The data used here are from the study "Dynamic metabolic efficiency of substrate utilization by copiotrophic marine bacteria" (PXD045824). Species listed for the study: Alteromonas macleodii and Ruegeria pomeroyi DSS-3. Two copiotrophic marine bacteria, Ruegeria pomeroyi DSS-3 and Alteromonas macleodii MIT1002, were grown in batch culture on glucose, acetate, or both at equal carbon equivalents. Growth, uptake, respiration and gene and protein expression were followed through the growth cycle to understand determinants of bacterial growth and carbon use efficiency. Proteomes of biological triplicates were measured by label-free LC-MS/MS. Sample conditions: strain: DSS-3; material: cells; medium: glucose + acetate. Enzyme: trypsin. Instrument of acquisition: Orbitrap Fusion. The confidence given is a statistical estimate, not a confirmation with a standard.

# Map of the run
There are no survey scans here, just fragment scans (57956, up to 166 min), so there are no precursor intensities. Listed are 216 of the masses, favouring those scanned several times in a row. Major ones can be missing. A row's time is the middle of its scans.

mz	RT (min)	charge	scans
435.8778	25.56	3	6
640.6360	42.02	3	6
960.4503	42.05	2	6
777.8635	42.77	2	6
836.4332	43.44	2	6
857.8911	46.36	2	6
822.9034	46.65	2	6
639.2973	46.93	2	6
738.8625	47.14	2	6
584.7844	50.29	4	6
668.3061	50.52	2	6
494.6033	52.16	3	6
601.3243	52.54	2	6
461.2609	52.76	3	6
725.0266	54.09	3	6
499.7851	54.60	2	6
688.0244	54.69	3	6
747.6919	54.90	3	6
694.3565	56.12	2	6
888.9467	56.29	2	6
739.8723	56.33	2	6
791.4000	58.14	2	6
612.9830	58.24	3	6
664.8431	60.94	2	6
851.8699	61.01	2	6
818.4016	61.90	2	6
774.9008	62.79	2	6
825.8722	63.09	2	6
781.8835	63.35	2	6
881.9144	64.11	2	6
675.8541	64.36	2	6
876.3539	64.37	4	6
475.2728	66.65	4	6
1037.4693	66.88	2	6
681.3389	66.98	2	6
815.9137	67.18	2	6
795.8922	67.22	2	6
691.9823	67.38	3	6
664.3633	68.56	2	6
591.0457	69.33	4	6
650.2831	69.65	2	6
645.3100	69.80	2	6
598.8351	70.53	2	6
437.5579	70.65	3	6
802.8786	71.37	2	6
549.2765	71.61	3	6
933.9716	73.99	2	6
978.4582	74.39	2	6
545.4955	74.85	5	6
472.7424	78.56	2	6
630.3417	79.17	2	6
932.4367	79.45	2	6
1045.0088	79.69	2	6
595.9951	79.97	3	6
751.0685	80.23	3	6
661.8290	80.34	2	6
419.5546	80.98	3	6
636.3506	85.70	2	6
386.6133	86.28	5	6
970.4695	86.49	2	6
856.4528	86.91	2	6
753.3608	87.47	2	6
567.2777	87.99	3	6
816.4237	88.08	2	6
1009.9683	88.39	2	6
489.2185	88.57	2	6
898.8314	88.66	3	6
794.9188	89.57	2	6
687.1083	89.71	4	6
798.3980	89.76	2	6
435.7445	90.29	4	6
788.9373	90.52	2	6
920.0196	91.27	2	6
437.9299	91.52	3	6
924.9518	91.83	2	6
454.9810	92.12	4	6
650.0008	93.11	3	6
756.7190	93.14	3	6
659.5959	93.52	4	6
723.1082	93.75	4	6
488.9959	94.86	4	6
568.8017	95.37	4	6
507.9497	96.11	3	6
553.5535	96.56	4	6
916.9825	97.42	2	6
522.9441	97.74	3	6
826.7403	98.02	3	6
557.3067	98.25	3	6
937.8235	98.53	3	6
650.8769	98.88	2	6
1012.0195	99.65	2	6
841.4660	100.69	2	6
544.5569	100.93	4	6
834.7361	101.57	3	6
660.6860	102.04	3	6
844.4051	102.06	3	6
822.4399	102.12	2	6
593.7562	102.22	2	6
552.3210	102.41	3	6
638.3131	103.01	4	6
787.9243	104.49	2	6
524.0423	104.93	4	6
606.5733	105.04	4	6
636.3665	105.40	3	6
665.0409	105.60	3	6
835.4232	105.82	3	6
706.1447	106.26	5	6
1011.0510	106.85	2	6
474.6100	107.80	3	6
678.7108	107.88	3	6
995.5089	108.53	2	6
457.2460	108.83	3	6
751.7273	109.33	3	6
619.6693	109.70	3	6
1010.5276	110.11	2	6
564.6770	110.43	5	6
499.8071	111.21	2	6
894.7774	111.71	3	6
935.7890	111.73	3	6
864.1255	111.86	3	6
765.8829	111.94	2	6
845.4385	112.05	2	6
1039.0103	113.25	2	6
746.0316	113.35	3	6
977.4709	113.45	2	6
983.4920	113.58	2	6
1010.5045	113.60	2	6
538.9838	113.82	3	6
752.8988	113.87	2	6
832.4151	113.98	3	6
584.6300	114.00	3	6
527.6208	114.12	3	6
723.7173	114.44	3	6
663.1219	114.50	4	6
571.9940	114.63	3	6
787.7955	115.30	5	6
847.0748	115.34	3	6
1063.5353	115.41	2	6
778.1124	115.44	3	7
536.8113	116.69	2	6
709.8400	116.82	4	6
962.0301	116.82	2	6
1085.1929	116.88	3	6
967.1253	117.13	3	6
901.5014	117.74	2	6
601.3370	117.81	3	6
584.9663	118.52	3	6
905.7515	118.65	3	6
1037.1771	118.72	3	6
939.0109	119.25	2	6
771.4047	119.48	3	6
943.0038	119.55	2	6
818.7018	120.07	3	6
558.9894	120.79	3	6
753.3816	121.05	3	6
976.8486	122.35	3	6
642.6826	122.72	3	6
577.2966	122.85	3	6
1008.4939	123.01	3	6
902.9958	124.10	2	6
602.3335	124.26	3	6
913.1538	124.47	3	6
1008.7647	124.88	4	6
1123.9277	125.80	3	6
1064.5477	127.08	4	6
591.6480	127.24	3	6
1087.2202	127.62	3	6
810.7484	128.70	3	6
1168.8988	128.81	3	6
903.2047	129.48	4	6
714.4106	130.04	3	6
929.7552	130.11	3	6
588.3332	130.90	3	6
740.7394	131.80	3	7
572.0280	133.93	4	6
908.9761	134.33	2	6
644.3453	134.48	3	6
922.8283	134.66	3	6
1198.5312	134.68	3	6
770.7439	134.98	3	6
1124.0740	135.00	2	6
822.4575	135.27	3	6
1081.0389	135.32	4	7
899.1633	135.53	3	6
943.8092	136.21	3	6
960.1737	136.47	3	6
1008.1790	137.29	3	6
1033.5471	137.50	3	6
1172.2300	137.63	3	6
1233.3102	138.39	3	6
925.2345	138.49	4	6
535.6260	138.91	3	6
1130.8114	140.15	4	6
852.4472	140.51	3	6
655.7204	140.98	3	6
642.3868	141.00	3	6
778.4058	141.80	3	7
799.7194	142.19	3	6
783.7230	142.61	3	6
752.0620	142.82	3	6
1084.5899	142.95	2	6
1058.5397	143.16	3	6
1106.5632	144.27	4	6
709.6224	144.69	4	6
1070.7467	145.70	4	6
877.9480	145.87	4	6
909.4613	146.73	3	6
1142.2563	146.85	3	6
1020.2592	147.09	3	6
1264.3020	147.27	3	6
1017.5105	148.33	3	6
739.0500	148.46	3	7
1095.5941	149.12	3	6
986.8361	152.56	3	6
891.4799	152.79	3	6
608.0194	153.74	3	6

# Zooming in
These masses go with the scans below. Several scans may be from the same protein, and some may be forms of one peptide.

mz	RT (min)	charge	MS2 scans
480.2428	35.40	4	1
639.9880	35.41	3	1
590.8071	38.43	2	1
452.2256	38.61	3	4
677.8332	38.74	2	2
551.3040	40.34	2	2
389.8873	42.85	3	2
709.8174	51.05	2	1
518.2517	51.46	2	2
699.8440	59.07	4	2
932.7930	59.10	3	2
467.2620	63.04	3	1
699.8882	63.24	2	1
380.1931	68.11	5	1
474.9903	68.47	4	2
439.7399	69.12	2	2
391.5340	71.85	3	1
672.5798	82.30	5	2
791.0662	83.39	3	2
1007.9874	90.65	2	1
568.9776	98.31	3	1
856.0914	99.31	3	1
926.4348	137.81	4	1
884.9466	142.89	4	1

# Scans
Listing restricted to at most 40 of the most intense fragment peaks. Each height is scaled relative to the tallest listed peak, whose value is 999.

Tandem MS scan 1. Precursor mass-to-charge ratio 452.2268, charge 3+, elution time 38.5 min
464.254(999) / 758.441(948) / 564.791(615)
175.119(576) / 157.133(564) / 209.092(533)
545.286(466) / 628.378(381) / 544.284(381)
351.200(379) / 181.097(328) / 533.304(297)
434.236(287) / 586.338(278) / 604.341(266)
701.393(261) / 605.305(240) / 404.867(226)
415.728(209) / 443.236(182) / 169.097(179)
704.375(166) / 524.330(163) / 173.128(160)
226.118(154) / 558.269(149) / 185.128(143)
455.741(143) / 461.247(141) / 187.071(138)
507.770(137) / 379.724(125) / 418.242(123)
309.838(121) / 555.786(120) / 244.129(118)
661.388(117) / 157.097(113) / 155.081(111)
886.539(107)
Proposed sequence: AAPDDEQPLKDR [strong, 85%]; EPGGSPGAEEIRR [very weak, 10%]
Peak labels, assuming the first:
- y1, 175.119
- y10 3+, 404.867
- y3, 418.242
- y7-H2O 2+, 434.236
- y9 2+, 558.269
- y5, 628.378
Probably co-isolated: ALDAVKPHHIVR [z=3] - b2 185.128, y4 524.330, y5 661.388, y6 758.441, y7 886.539

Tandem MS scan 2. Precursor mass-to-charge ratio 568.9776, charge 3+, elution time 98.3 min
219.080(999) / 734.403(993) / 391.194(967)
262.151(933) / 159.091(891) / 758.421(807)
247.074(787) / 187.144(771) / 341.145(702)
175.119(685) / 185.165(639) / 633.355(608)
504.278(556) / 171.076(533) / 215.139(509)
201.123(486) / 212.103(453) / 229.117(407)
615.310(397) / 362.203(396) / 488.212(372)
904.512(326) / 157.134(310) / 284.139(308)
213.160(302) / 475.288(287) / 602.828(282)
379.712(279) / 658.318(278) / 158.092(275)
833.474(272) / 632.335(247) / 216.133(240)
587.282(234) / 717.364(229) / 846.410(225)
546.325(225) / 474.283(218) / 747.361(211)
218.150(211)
Proposed sequence: LTPNEFVAVTSTNIAK [strong, 90%]
Peak labels:
- a2, 187.144
- y2-NH3, 201.123
- b2, 215.139
- y2, 218.150
- int(PNE), 341.145
- int(PNEF), 488.212
- y5, 546.325
- int(PNEFV), 587.282
- y6, 633.355
- int(PNEFVA), 658.318
- y7, 734.403
- y8, 833.474
- y9, 904.512
Probably co-isolated: LDLSKLPNHANMWDQIESR [z=4] - y1 175.119, b2 229.117, y2 262.151, y3 391.194, y4 504.278, y5 632.335, y6 747.361

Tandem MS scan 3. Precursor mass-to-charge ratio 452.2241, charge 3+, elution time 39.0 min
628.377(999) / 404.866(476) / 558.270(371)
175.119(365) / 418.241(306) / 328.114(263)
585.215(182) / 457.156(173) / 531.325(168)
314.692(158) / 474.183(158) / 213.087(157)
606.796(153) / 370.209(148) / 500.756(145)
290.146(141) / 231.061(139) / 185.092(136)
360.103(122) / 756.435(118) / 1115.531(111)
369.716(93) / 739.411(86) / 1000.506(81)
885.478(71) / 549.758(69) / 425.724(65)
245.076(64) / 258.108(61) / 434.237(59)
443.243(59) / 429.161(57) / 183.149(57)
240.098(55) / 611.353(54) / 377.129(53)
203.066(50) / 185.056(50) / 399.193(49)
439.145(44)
The same precursor as scan 1. Recurring here: that scan's y1, y3, y5, y9 2+ and y10 3+.
Proposed sequence: AAPDDEQPLKDR [very strong, 99%]
Peak labels:
- y1, 175.119
- int(PD-CO), 185.092
- int(DD-CO), 203.066
- int(PD), 213.087
- int(DD), 231.061
- int(EQ-H2O), 240.098
- int(DE), 245.076
- int(EQ), 258.108
- y2, 290.146
- y5 2+, 314.692
- int(PDD), 328.114
- int(DDE), 360.103
- y6-H2O 2+, 369.716
- y6-NH3 2+, 370.209
- y10 3+, 404.866
- y3, 418.241
- y7-H2O 2+, 434.237
- y7 2+, 443.243
- int(PDDE), 457.156
- y8 2+, 500.756
- y4, 531.325
- y9-NH3 2+, 549.758
- y9 2+, 558.270
- int(PDDEQ), 585.215
- y10 2+, 606.796
- y5-NH3, 611.353
- y5, 628.377
- y6-NH3, 739.411
- y6, 756.435
- y7, 885.478
- y8, 1000.506
- y9, 1115.531

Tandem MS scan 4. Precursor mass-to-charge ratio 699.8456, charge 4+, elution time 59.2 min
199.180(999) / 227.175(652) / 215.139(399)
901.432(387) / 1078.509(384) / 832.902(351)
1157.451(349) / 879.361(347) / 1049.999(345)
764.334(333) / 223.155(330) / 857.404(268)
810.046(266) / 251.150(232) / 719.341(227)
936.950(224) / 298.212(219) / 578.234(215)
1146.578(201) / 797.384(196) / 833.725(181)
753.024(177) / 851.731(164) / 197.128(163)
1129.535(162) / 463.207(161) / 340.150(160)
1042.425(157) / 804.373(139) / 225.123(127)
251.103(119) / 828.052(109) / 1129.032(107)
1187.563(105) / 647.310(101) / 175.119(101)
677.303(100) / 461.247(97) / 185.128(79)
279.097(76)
Proposed sequence: LLAAGNTGPEAHAYSRPSQVEGEATNR [very strong, 99%]
Peak labels:
- y1, 175.119
- int(LA), 185.128
- a2, 199.180
- b2, 227.175
- int(YS), 251.103
- b3, 298.212
- y4, 461.247
- y6, 647.310
- y20 3+, 719.341
- y21 3+, 753.024
- y14 2+, 797.384
- y23 3+, 810.046
- y15 2+, 832.902
- y24 3+, 833.725
- y25 3+, 857.404
- y16 2+, 901.432
- y17 2+, 936.950
- y19 2+, 1049.999
- y20 2+, 1078.509
- y21 2+, 1129.032
- y21 2+ isotope, 1129.535
- y11, 1187.563
Probably co-isolated: EIDYDSVDQC[Carbamidomethyl]R [z=2] - y3 463.207, y4 578.234, y5 677.303, y6 764.334, y7 879.361, y8 1042.425, y9 1157.451

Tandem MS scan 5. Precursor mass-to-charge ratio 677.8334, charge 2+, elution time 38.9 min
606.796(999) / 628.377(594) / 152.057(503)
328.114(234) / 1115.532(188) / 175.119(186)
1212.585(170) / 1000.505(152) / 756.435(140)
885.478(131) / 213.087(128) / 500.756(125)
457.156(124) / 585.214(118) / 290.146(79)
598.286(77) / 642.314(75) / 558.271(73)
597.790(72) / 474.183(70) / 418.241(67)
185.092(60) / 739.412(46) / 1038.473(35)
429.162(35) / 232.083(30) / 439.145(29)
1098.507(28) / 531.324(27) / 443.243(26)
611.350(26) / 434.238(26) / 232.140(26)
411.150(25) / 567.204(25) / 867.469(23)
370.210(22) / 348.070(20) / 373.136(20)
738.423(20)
The same neutral mass as scan 3, at another charge and at about the same time. Recurring here: scan 3's y6, y7, y7 2+, y8, y8 2+, y9, y9 2+ and y10 2+.
Proposed sequence: AAPDDEQPLKDR [very strong, 99%]
Peak labels:
- y1, 175.119
- int(PD-CO), 185.092
- int(PD), 213.087
- y2, 290.146
- int(PDD), 328.114
- y6-NH3 2+, 370.210
- int(DEQ), 373.136
- y3, 418.241
- y7-H2O 2+, 434.238
- y7 2+, 443.243
- int(PDDE), 457.156
- y8 2+, 500.756
- y4, 531.324
- y9 2+, 558.271
- int(PDDEQ), 585.214
- y10-H2O 2+, 597.790
- y10-NH3 2+, 598.286
- y10 2+, 606.796
- y5-NH3, 611.350
- y5, 628.377
- y11 2+, 642.314
- y6-H2O, 738.423
- y6-NH3, 739.412
- y6, 756.435
- y7-H2O, 867.469
- y7, 885.478
- y8, 1000.505
- y9-NH3, 1098.507
- y9, 1115.532
- y10, 1212.585

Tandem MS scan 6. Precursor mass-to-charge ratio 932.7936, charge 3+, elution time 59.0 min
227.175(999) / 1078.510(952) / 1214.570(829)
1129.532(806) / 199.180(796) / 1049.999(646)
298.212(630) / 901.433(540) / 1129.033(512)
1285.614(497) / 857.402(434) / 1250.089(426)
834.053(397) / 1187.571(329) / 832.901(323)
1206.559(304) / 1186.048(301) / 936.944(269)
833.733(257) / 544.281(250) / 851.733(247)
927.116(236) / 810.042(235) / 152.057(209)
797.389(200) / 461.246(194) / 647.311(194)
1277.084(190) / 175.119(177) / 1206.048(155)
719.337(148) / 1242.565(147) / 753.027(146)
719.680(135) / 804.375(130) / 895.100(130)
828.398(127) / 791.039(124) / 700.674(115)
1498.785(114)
Same neutral mass as scan 4, in a different charge state and at about the same time. Shared peaks include scan 4's y11, y14 2+, y15 2+, y16 2+, y17 2+, y19 2+, y20 2+ and y21 2+.
Proposed sequence: LLAAGNTGPEAHAYSRPSQVEGEATNR [very strong, 99%]
Peak labels:
- y1, 175.119
- a2, 199.180
- b2, 227.175
- b3, 298.212
- y4, 461.246
- y6, 647.311
- y14 2+, 797.389
- y15 2+, 832.901
- y8-H2O, 857.402
- y26 3+, 895.100
- y16 2+, 901.433
- precursor-NH3 3+, 927.116
- y17 2+, 936.944
- y19 2+, 1049.999
- y20 2+, 1078.510
- y21 2+, 1129.033
- y21 2+ isotope, 1129.532
- y22 2+, 1186.048
- y11, 1187.571
- y23-NH3 2+, 1206.048
- y23-NH3 2+ isotope, 1206.559
- y23 2+, 1214.570
- y24 2+, 1250.089
- y25-NH3 2+, 1277.084
- y25 2+, 1285.614

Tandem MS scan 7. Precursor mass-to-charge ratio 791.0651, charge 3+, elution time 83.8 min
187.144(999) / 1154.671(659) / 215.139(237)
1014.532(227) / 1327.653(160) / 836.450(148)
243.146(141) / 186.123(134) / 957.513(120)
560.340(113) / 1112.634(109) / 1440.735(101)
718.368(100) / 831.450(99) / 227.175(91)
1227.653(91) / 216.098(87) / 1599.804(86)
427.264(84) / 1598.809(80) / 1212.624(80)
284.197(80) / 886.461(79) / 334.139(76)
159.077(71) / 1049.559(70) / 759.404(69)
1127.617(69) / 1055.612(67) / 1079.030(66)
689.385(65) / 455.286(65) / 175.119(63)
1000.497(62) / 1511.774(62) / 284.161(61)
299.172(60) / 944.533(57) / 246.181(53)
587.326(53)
Proposed sequence: TISAGSQQSAIDYNVFEGKEVK [very strong, 99%]
Peak labels:
- int(SA), 159.077
- int(GK), 186.123
- a2, 187.144
- b2, 215.139
- int(SQ), 216.098
- y2, 246.181
- b3-H2O, 284.161
- int(FEG), 334.139
- y5, 560.340
- y6, 689.385
- y7, 836.450
- y9, 1049.559
- y20 2+, 1079.030
- y10, 1212.624
- y11, 1327.653
- y12, 1440.735
- y13, 1511.774
- y14, 1598.809
- y14 isotope, 1599.804

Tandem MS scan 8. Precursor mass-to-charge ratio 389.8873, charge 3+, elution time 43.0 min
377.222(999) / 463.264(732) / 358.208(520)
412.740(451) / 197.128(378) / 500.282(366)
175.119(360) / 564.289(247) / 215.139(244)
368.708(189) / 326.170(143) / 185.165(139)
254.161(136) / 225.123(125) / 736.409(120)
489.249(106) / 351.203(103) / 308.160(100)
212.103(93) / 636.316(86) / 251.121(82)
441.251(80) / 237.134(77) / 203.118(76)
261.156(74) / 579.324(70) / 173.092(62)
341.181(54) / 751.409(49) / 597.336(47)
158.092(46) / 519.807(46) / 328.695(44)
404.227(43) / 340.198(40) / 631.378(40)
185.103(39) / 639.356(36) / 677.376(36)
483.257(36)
Proposed sequence: ELTAPRPVER [very strong, 99%]
Peak labels:
- y1-NH3, 158.092
- int(TA), 173.092
- y1, 175.119
- int(PV), 197.128
- a2, 215.139
- b2-H2O, 225.123
- int(PR), 254.161
- b3-H2O, 326.170
- y5 2+, 328.695
- y6-NH3 2+, 368.708
- y6 2+, 377.222
- y7-NH3 2+, 404.227
- y7 2+, 412.740
- y8 2+, 463.264
- y4-NH3, 483.257
- y4, 500.282
- y9 2+, 519.807
- int(PRPVE), 579.324
- y5-NH3, 639.356
- y6-NH3, 736.409

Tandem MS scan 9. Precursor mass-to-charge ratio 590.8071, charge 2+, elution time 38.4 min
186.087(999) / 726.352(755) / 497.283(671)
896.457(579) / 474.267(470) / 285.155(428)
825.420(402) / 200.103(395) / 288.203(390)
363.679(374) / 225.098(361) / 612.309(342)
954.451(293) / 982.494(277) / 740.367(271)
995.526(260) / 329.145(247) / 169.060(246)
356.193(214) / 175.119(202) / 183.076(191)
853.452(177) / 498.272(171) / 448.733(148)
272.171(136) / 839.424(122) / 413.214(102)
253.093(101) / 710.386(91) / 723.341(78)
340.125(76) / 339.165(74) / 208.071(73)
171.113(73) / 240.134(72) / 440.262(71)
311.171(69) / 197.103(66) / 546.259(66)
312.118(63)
Proposed sequence: GQVAVHDGEIR [very strong, 99%]
Peak labels:
- b2-NH3, 169.060
- int(VA), 171.113
- y1, 175.119
- b2, 186.087
- int(HD), 253.093
- b3, 285.155
- y2, 288.203
- b4-NH3, 339.165
- b4, 356.193
- y6 2+, 363.679
- y7 2+, 413.214
- y8 2+, 448.733
- y4, 474.267
- y6, 726.352
- y7, 825.420
- y8, 896.457
- y9, 995.526
Probably co-isolated: SHDEALTYSR [z=2] - b2 225.098, b3 340.125, y6 710.386, y7 839.424, y8 954.451

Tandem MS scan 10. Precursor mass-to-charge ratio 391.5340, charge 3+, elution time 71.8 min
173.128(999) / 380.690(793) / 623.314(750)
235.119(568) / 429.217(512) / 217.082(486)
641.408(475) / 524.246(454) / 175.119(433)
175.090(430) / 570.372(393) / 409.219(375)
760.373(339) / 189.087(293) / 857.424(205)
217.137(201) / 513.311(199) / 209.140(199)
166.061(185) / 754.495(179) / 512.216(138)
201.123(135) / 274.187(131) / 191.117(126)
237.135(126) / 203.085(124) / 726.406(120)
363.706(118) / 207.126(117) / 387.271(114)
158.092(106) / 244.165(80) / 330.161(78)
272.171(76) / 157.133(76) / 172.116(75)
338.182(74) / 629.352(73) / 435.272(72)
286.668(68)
Proposed sequence: AMLPHVDSFR [very strong, 99%]
Peak labels:
- y1-NH3, 158.092
- a2, 175.090
- y1, 175.119
- b2, 203.085
- int(PH-CO), 207.126
- int(HV-CO), 209.140
- int(PH), 235.119
- int(HV), 237.135
- y6 2+, 380.690
- y3, 409.219
- y7 2+, 429.217
- y4, 524.246
- y5, 623.314
- y6, 760.373
- y7, 857.424

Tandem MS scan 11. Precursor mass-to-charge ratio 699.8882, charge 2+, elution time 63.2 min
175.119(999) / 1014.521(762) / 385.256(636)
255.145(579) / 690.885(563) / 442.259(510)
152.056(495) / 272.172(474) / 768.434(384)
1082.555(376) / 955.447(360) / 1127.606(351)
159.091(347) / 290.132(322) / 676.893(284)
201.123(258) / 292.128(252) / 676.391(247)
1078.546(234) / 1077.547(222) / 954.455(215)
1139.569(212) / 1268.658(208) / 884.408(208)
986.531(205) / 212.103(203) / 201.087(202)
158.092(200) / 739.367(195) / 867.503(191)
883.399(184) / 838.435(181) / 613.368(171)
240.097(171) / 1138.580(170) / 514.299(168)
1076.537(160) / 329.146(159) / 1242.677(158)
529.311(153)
Proposed sequence: ISVSENRVEIPR [very strong, 99%]
Peak labels:
- y1-NH3, 158.092
- y1, 175.119
- b2, 201.123
- y2-NH3, 255.145
- y2, 272.172
- y3, 385.256
- y7 2+, 442.259
- y4, 514.299
- y5, 613.368
- precursor-H2O 2+, 690.885
- a9, 986.531
- b9, 1014.521
- y9-NH3, 1082.555
- b10, 1127.606
- y11-NH3, 1268.658

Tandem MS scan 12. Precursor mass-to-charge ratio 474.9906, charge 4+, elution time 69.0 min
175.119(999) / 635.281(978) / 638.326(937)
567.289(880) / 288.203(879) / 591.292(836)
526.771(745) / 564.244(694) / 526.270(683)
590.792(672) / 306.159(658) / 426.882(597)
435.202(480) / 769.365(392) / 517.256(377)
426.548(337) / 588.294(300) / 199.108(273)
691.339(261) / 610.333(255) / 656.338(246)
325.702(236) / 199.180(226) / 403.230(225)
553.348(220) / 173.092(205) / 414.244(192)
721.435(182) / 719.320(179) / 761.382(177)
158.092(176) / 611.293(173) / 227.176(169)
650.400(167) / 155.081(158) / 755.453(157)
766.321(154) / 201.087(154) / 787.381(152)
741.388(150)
Proposed sequence: MNHFLDIHKTDAADLR [strong, 90%]
Peak labels:
- y1-NH3, 158.092
- y1, 175.119
- y2, 288.203
- y3, 403.230
- y7, 761.382
Probably co-isolated: EALRDAMAEEMR [z=3] - b2 201.087, y2 306.159, y3 435.202, y4 564.244, y5 635.281, b6 656.338, y6 766.321, b7 787.381

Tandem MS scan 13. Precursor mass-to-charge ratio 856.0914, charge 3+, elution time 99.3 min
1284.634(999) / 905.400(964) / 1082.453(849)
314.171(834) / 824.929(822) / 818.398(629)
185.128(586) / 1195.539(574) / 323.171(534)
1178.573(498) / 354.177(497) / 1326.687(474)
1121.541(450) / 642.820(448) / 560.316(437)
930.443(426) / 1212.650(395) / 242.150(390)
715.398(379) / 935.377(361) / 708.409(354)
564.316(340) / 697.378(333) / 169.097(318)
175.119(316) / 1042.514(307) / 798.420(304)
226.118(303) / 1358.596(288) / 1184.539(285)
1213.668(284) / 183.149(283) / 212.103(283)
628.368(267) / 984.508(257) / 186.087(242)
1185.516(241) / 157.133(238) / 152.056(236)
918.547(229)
Proposed sequence: IPNGTGGLEDRMPMLWTHGVATGR [strong, 90%]
Peak labels:
- y1, 175.119
- a2, 183.149
- y6, 560.316
- y7, 697.378
- y8, 798.420
- y23 3+, 818.398
- y9, 984.508
- y19 2+, 1042.514
- y21 2+, 1121.541
- y22 2+, 1178.573

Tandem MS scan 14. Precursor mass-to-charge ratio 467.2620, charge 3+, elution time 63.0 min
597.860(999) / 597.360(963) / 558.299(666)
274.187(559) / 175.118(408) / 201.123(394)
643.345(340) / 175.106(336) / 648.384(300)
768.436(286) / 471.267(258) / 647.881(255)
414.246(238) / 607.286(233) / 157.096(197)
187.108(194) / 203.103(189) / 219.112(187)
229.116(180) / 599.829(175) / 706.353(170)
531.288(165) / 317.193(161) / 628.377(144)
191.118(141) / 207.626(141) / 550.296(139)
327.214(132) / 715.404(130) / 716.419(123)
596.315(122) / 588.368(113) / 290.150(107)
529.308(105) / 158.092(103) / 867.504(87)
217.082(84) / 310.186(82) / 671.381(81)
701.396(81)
Proposed sequence: ISVSENRVEIPR via the M+1 peak [moderate, 80%]
Peak labels:
- y1-NH3, 158.092
- y1, 175.118
- b2, 201.123
- y9 2+, 550.296
- y10 2+, 599.829
- y11 2+, 643.345

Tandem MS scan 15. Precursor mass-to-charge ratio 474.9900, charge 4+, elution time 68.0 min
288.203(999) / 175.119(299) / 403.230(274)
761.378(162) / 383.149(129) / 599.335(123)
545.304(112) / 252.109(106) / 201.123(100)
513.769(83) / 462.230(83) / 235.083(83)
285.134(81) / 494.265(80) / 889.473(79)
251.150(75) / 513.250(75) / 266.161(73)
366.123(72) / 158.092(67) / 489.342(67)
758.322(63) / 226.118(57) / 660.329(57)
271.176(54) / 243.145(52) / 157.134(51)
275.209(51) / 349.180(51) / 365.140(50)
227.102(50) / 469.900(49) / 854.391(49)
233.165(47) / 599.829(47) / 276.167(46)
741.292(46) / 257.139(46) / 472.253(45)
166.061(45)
Same precursor as scan 12. Shared peaks include scan 12's y1, y2, y3 and y7.
Proposed sequence: MNHFLDIHKTDAADLR [very strong, 99%]
Peak labels:
- y1-NH3, 158.092
- y1, 175.119
- int(IH), 251.150
- int(NH), 252.109
- int(HF-CO), 257.139
- int(HK), 266.161
- y2-NH3, 271.176
- int(HF), 285.134
- y2, 288.203
- b3-H2O, 365.140
- b3-NH3, 366.123
- b3, 383.149
- y3, 403.230
- y9 2+, 513.769
- y5, 545.304
- y6, 660.329
- b6, 758.322
- y7, 761.378
- b7-NH3, 854.391
- y8, 889.473

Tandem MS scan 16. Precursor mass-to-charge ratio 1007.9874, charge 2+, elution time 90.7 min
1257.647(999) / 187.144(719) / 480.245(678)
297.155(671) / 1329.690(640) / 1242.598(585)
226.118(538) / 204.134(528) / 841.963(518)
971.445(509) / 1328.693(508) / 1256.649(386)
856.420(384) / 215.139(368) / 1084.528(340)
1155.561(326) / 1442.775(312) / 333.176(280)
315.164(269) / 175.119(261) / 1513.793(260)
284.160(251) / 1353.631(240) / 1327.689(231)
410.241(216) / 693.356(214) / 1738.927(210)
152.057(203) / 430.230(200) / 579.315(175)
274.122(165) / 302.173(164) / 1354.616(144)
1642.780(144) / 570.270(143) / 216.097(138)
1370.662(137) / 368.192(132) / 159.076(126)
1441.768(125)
Against scan 7, the neutral mass is about 356.21 Da lighter. Shared peaks include that scan's b2. Moved by the same mass: scan 7's y6 to 333.176 (y3 here), y7 to 480.245 (y4 here), y9 to 693.356 (y6 here), y10 to 856.420 (y7 here), y11 to 971.445 (y8 here).
Proposed sequence: TISAGSQQSAIDYNVFEGK [very strong, 99%]
Peak labels:
- int(SA), 159.076
- a2, 187.144
- y2, 204.134
- b2, 215.139
- int(SQ), 216.097
- b3-H2O, 284.160
- b3, 302.173
- y3-H2O, 315.164
- y3, 333.176
- b5, 430.230
- y4, 480.245
- y5, 579.315
- y6, 693.356
- y7, 856.420
- y8, 971.445
- y9, 1084.528
- y10, 1155.561
- y11, 1242.598
- y12-NH3, 1353.631
- y12, 1370.662
- y15, 1642.780

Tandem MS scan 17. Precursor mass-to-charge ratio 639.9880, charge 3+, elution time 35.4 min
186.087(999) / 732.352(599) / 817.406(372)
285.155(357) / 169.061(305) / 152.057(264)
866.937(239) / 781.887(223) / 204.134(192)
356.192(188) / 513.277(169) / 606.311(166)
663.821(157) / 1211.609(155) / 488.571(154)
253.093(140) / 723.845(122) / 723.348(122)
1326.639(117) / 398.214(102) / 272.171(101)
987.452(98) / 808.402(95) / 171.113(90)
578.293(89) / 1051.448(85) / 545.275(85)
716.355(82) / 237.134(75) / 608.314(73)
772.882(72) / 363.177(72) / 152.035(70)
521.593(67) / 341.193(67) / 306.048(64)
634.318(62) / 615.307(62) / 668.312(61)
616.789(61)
Relative to scan 9, this peptide measures about 737.34 Da heavier. Recurring here: that scan's b2, b3 and b4. Moved by the same mass, divided by the ion's charge: that scan's y4 to 1211.609 (y11 here), y6 2+ to 732.352 (y13 2+ here), y7 2+ to 781.887 (y14 2+ here), y8 2+ to 817.406 (y15 2+ here).
Proposed sequence: GQVAVHDGEIRTQEGHGK [very strong, 99%]
Peak labels:
- b2-NH3, 169.061
- int(VA), 171.113
- b2, 186.087
- y2, 204.134
- int(VH), 237.134
- int(HD), 253.093
- b3, 285.155
- y3, 341.193
- b4, 356.192
- y4, 398.214
- y9 2+, 513.277
- y15 3+, 545.275
- y16 3+, 578.293
- y11 2+, 606.311
- precursor-NH3 3+, 634.318
- y12 2+, 663.821
- y13-H2O 2+, 723.348
- y13-NH3 2+, 723.845
- y13 2+, 732.352
- y14-H2O 2+, 772.882
- y14 2+, 781.887
- y15-H2O 2+, 808.402
- y15 2+, 817.406
- y16 2+, 866.937
- y11, 1211.609
- y12, 1326.639

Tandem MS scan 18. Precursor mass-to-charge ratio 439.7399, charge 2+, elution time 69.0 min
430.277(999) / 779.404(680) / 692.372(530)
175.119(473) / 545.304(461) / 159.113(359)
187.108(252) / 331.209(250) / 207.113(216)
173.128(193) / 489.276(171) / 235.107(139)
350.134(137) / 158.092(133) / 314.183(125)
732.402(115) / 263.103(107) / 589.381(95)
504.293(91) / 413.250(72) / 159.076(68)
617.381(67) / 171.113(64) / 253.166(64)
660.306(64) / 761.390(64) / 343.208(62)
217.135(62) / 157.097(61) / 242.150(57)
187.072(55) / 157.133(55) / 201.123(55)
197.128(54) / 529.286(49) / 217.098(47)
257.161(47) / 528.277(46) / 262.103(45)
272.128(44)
Proposed sequence: VSFDVGVR [very strong, 99%]
Peak labels:
- int(VG), 157.097
- y1-NH3, 158.092
- a2, 159.113
- y1, 175.119
- b2, 187.108
- int(SF-CO), 207.113
- int(SF-H2O), 217.098
- int(SF), 235.107
- y2-NH3, 257.161
- int(FD), 263.103
- y3-NH3, 314.183
- y3, 331.209
- int(SFD), 350.134
- y4-NH3, 413.250
- y4, 430.277
- y5-NH3, 528.277
- y5, 545.304
- y6, 692.372
- y7-H2O, 761.390
- y7, 779.404

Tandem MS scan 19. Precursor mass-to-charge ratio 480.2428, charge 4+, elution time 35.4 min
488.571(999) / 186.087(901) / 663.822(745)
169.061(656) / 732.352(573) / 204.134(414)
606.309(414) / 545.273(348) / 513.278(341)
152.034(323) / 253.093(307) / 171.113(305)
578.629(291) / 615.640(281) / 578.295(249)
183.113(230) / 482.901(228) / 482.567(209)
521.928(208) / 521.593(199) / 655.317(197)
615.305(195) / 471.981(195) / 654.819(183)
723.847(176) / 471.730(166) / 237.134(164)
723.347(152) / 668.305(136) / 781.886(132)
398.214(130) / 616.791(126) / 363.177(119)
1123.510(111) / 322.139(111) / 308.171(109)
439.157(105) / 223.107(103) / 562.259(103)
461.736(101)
Same neutral mass as scan 17, at another charge and at about the same time. Shared peaks include scan 17's y4, y9 2+, y11 2+, y12 2+, y13 2+, y14 2+, y15 3+ and y16 3+.
Proposed sequence: GQVAVHDGEIRTQEGHGK [very strong, 99%]
Peak labels:
- b2-NH3, 169.061
- int(VA), 171.113
- b2, 186.087
- y2, 204.134
- int(VH), 237.134
- int(HD), 253.093
- int(AVH), 308.171
- y4, 398.214
- int(HDGE), 439.157
- y13 3+, 488.571
- y9 2+, 513.278
- y14 3+, 521.593
- y14 3+ isotope, 521.928
- y15 3+, 545.273
- y16 3+, 578.295
- y16 3+ isotope, 578.629
- y11 2+, 606.309
- y12-H2O 2+, 654.819
- y6, 655.317
- y12 2+, 663.822
- y13-H2O 2+, 723.347
- y13-H2O 2+ isotope, 723.847
- y13 2+, 732.352
- y14 2+, 781.886

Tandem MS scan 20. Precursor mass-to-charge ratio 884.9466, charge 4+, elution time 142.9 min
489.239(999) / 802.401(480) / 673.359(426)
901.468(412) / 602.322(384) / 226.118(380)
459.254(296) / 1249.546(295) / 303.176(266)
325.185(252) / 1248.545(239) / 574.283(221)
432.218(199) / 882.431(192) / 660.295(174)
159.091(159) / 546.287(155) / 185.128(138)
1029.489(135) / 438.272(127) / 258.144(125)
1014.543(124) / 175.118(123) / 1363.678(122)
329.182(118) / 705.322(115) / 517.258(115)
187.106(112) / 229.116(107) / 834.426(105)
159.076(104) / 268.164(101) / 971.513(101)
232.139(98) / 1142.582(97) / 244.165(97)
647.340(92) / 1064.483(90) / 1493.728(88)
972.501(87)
Proposed sequence: unknown
Some peaks fit a peptide that may have been co-isolated: LTAFVNSTPDFTAQPQVINGASDFLVEALGEAGR [z=4] - y1 175.118, y2 232.139, y3 303.176, y4 432.218, y5 489.239, y6 602.322, y7 673.359, y8 802.401, y9 901.468, y13 1363.678, b14 1493.728

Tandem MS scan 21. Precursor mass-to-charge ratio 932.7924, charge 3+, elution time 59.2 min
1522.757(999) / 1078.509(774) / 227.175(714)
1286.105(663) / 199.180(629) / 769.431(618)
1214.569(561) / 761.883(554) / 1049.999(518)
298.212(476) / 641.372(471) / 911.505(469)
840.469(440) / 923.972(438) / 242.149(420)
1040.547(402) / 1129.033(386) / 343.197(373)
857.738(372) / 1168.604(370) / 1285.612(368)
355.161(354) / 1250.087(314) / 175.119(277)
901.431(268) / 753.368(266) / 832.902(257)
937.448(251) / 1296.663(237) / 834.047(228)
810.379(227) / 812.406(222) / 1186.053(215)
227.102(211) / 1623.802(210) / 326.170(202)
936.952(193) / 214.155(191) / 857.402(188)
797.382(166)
Same neutral mass as scan 4, in a different charge state and at about the same time. The peaks in common include scan 4's y14 2+, y15 2+, y16 2+, y17 2+, y19 2+, y20 2+, y21 2+ and y25 3+.
Proposed sequence: LLAAGNTGPEAHAYSRPSQVEGEATNR [strong, 90%]
Peak labels:
- y1, 175.119
- a2, 199.180
- int(PE), 227.102
- b2, 227.175
- b3, 298.212
- int(GPEA), 355.161
- y14 2+, 797.382
- y15 2+, 832.902
- y25 3+, 857.402
- y25 3+ isotope, 857.738
- y16 2+, 901.431
- y17 2+, 936.952
- y17 2+ isotope, 937.448
- y19 2+, 1049.999
- y20 2+, 1078.509
- y21 2+, 1129.033
- y22 2+, 1186.053
- y23 2+, 1214.569
- y24 2+, 1250.087
- y25 2+, 1285.612
- y25 2+ isotope, 1286.105
Probably co-isolated: QLTPEQQEAAGAGPNVVR [z=2] - b2 242.149, b3 343.197, y6 641.372, y8 769.431, y9 840.469, y10 911.505, y11 1040.547, y12 1168.604, y13 1296.663, y15 1522.757, y16 1623.802

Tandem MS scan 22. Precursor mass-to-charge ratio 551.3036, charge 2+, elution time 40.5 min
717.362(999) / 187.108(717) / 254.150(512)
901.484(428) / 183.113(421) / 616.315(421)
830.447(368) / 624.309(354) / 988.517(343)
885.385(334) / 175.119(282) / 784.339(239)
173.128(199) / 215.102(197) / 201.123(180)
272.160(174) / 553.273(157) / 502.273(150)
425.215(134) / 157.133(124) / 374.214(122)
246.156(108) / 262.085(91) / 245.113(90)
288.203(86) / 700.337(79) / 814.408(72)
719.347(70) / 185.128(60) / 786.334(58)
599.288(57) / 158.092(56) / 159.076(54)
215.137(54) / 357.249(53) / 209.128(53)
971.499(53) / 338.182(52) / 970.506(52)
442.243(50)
Proposed sequence: LSALTNQQAR [very strong, 99%]
Peak labels:
- int(AL-CO), 157.133
- y1-NH3, 158.092
- int(SA), 159.076
- a2, 173.128
- y1, 175.119
- b2-H2O, 183.113
- int(AL), 185.128
- b2, 201.123
- int(LT), 215.137
- y2, 246.156
- b3-H2O, 254.150
- b3, 272.160
- y3, 374.214
- y8-H2O 2+, 442.243
- y4, 502.273
- y5-NH3, 599.288
- y5, 616.315
- y6-NH3, 700.337
- y6, 717.362
- y7, 830.447
- y8, 901.484
- y9-H2O, 970.506
- y9, 988.517
Probably co-isolated: DVTC[Carbamidomethyl]AQSYR [z=2] - b2 215.102, y2 338.182, y3 425.215, y4 553.273, y5 624.309, y6 784.339, y7 885.385

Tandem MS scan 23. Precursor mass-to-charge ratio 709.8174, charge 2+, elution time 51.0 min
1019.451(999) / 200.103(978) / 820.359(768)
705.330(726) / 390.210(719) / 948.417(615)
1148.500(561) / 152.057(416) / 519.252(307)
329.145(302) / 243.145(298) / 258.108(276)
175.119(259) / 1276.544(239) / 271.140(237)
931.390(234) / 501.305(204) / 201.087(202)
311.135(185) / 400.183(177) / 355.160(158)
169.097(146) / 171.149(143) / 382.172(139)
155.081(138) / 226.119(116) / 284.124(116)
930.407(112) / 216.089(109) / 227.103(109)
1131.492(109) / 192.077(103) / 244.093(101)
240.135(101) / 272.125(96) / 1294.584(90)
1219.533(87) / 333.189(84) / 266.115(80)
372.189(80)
Proposed sequence: AAGAEAQDWEGGTR [very strong, 99%]
Peak labels:
- y1, 175.119
- b3, 200.103
- int(AE), 201.087
- a4, 243.145
- int(QD), 244.093
- int(GAE), 258.108
- b4, 271.140
- int(AEA), 272.125
- int(EAQ-H2O), 311.135
- int(EAQ), 329.145
- y3, 333.189
- a5, 372.189
- b5-H2O, 382.172
- y4, 390.210
- b5, 400.183
- y5, 519.252
- y6, 705.330
- y7, 820.359
- y8-H2O, 930.407
- y8-NH3, 931.390
- y8, 948.417
- y9, 1019.451
- y10, 1148.500
- y11, 1219.533
- y12, 1276.544

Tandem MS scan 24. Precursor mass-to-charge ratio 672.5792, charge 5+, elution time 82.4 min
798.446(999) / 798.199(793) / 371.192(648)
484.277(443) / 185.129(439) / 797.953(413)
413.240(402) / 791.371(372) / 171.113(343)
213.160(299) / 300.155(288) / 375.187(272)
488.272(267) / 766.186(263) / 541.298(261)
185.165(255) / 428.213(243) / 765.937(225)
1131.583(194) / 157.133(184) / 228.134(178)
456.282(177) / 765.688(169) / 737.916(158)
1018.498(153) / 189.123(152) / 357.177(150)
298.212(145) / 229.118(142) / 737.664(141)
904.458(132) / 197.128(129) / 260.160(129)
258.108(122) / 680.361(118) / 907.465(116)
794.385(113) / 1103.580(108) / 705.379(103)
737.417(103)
Proposed sequence: unassigned

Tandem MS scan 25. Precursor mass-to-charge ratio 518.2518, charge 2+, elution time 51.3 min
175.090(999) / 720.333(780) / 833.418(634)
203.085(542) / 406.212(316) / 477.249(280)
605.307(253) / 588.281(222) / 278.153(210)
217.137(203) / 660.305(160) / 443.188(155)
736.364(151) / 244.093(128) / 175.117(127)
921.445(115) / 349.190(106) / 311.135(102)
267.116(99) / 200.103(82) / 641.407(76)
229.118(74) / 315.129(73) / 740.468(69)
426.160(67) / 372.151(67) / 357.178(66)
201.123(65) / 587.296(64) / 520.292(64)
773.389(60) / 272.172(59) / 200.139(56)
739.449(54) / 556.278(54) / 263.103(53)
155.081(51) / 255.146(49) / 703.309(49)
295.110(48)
Proposed sequence: AMIDQAGAMK [very strong, 99%]
Peak labels:
- a2, 175.090
- int(QA), 200.103
- int(ID-CO), 201.123
- b2, 203.085
- int(ID), 229.118
- int(DQ), 244.093
- y2, 278.153
- int(DQA), 315.129
- y3, 349.190
- int(IDQ), 357.178
- int(DQAG), 372.151
- y4, 406.212
- y5, 477.249
- y6-NH3, 588.281
- y6, 605.307
- y7-NH3, 703.309
- y7, 720.333
- y8, 833.418

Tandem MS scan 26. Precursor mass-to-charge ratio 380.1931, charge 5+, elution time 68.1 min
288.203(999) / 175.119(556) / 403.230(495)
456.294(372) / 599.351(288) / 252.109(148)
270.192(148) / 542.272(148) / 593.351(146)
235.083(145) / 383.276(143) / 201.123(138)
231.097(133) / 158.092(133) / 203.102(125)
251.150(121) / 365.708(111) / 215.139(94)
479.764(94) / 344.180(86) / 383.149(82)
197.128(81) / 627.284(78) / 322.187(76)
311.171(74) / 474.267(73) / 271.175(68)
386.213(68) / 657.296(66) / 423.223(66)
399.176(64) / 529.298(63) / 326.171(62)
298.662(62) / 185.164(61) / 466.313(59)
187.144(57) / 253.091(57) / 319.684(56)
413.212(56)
The same neutral mass as scan 15, at another charge and at about the same time. Shared peaks include that scan's b3, y1, y2 and y3.
Proposed sequence: MNHFLDIHKTDAADLR [strong, 90%]
Peak labels:
- y1-NH3, 158.092
- y1, 175.119
- int(IH), 251.150
- int(NH), 252.109
- y2-H2O, 270.192
- y2-NH3, 271.175
- y2, 288.203
- b3, 383.149
- int(NHF), 399.176
- y3, 403.230
- b10 3+, 413.212
- y4, 474.267

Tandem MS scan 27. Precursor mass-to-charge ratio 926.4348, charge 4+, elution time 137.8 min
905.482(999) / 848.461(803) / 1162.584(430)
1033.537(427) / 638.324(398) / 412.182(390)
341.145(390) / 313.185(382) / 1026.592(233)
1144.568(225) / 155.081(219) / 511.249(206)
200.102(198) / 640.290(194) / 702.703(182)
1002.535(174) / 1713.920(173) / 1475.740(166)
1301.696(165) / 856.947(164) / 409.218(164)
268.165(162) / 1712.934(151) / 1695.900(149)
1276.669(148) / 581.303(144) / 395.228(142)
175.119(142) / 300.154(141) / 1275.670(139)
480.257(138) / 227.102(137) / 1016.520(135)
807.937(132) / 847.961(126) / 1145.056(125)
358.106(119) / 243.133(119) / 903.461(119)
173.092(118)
Proposed sequence: no reliable match
Some peaks fit a peptide that may have been co-isolated: QALVAEVPHLAQIDQVPENAVEALEQGPLGTASFR [z=4] - y1 175.119, b2 200.102, b3 313.185, y3 409.218, y4 480.257, y5 581.303, y6 638.324, y8 848.461, y9 905.482, y10 1033.537, y11 1162.584, y12 1275.670, y14 1475.740, b16 1712.934

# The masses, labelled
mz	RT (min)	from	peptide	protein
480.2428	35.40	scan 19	GQVAVHDGEIRTQEGHGK	hydA
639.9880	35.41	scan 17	GQVAVHDGEIRTQEGHGK	hydA
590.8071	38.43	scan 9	GQVAVHDGEIR	hydA
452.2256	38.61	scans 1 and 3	AAPDDEQPLKDR	argF
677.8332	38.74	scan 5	AAPDDEQPLKDR	argF
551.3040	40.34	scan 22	LSALTNQQAR	DNA-binding response regulator, LuxR family (Q5LTA7)
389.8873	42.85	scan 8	ELTAPRPVER	hydA
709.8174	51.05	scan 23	AAGAEAQDWEGGTR	VWA domain containing CoxE-like family protein (Q5LQ52)
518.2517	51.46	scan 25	AMIDQAGAMK	argF
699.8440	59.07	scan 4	LLAAGNTGPEAHAYSRPSQVEGEATNR	hydA
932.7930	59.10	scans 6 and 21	LLAAGNTGPEAHAYSRPSQVEGEATNR	hydA
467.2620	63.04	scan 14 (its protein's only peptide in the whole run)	ISVSENRVEIPR via the M+1 peak (uncertain)	Peptidase A2 domain-containing protein (Q5LQN9), if the peptide is right (rests on one peptide)
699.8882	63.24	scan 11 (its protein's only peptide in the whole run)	ISVSENRVEIPR	Peptidase A2 domain-containing protein (Q5LQN9) (rests on one peptide)
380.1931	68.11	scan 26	MNHFLDIHKTDAADLR	argF
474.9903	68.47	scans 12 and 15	MNHFLDIHKTDAADLR	argF
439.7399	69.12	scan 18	VSFDVGVR	argF
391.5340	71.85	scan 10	AMLPHVDSFR	VWA domain containing CoxE-like family protein (Q5LQ52)
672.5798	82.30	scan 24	unassigned	-
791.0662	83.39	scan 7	TISAGSQQSAIDYNVFEGKEVK	hydA
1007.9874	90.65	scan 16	TISAGSQQSAIDYNVFEGK	hydA
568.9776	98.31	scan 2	LTPNEFVAVTSTNIAK	hydA
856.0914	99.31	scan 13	IPNGTGGLEDRMPMLWTHGVATGR	hydA
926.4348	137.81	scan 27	unassigned	-
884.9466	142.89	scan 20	unassigned	-

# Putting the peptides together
- Scans 1, 3, 5, 12, 15, 18, 25 and 26: 4 peptides of Ornithine carbamoyltransferase (argF, Q5LUT9). These scans cover residues 1-26, 35-46 and 61-68 of its 308 residues.
- Scans 2, 4, 6, 7, 8, 9, 13, 16, 17, 19 and 21: 8 peptides of D-hydantoinase/dihydropyrimidinase (hydA, Q5LSI5). These scans cover residues 194-220, 332-371, 400-421, 431-448 and 467-476 of its 484 residues.
- Scans 10 and 23: 2 peptides of VWA domain containing CoxE-like family protein (SPO2644, Q5LQ52). These scans cover residues 292-305 and 378-387 of its 420 residues.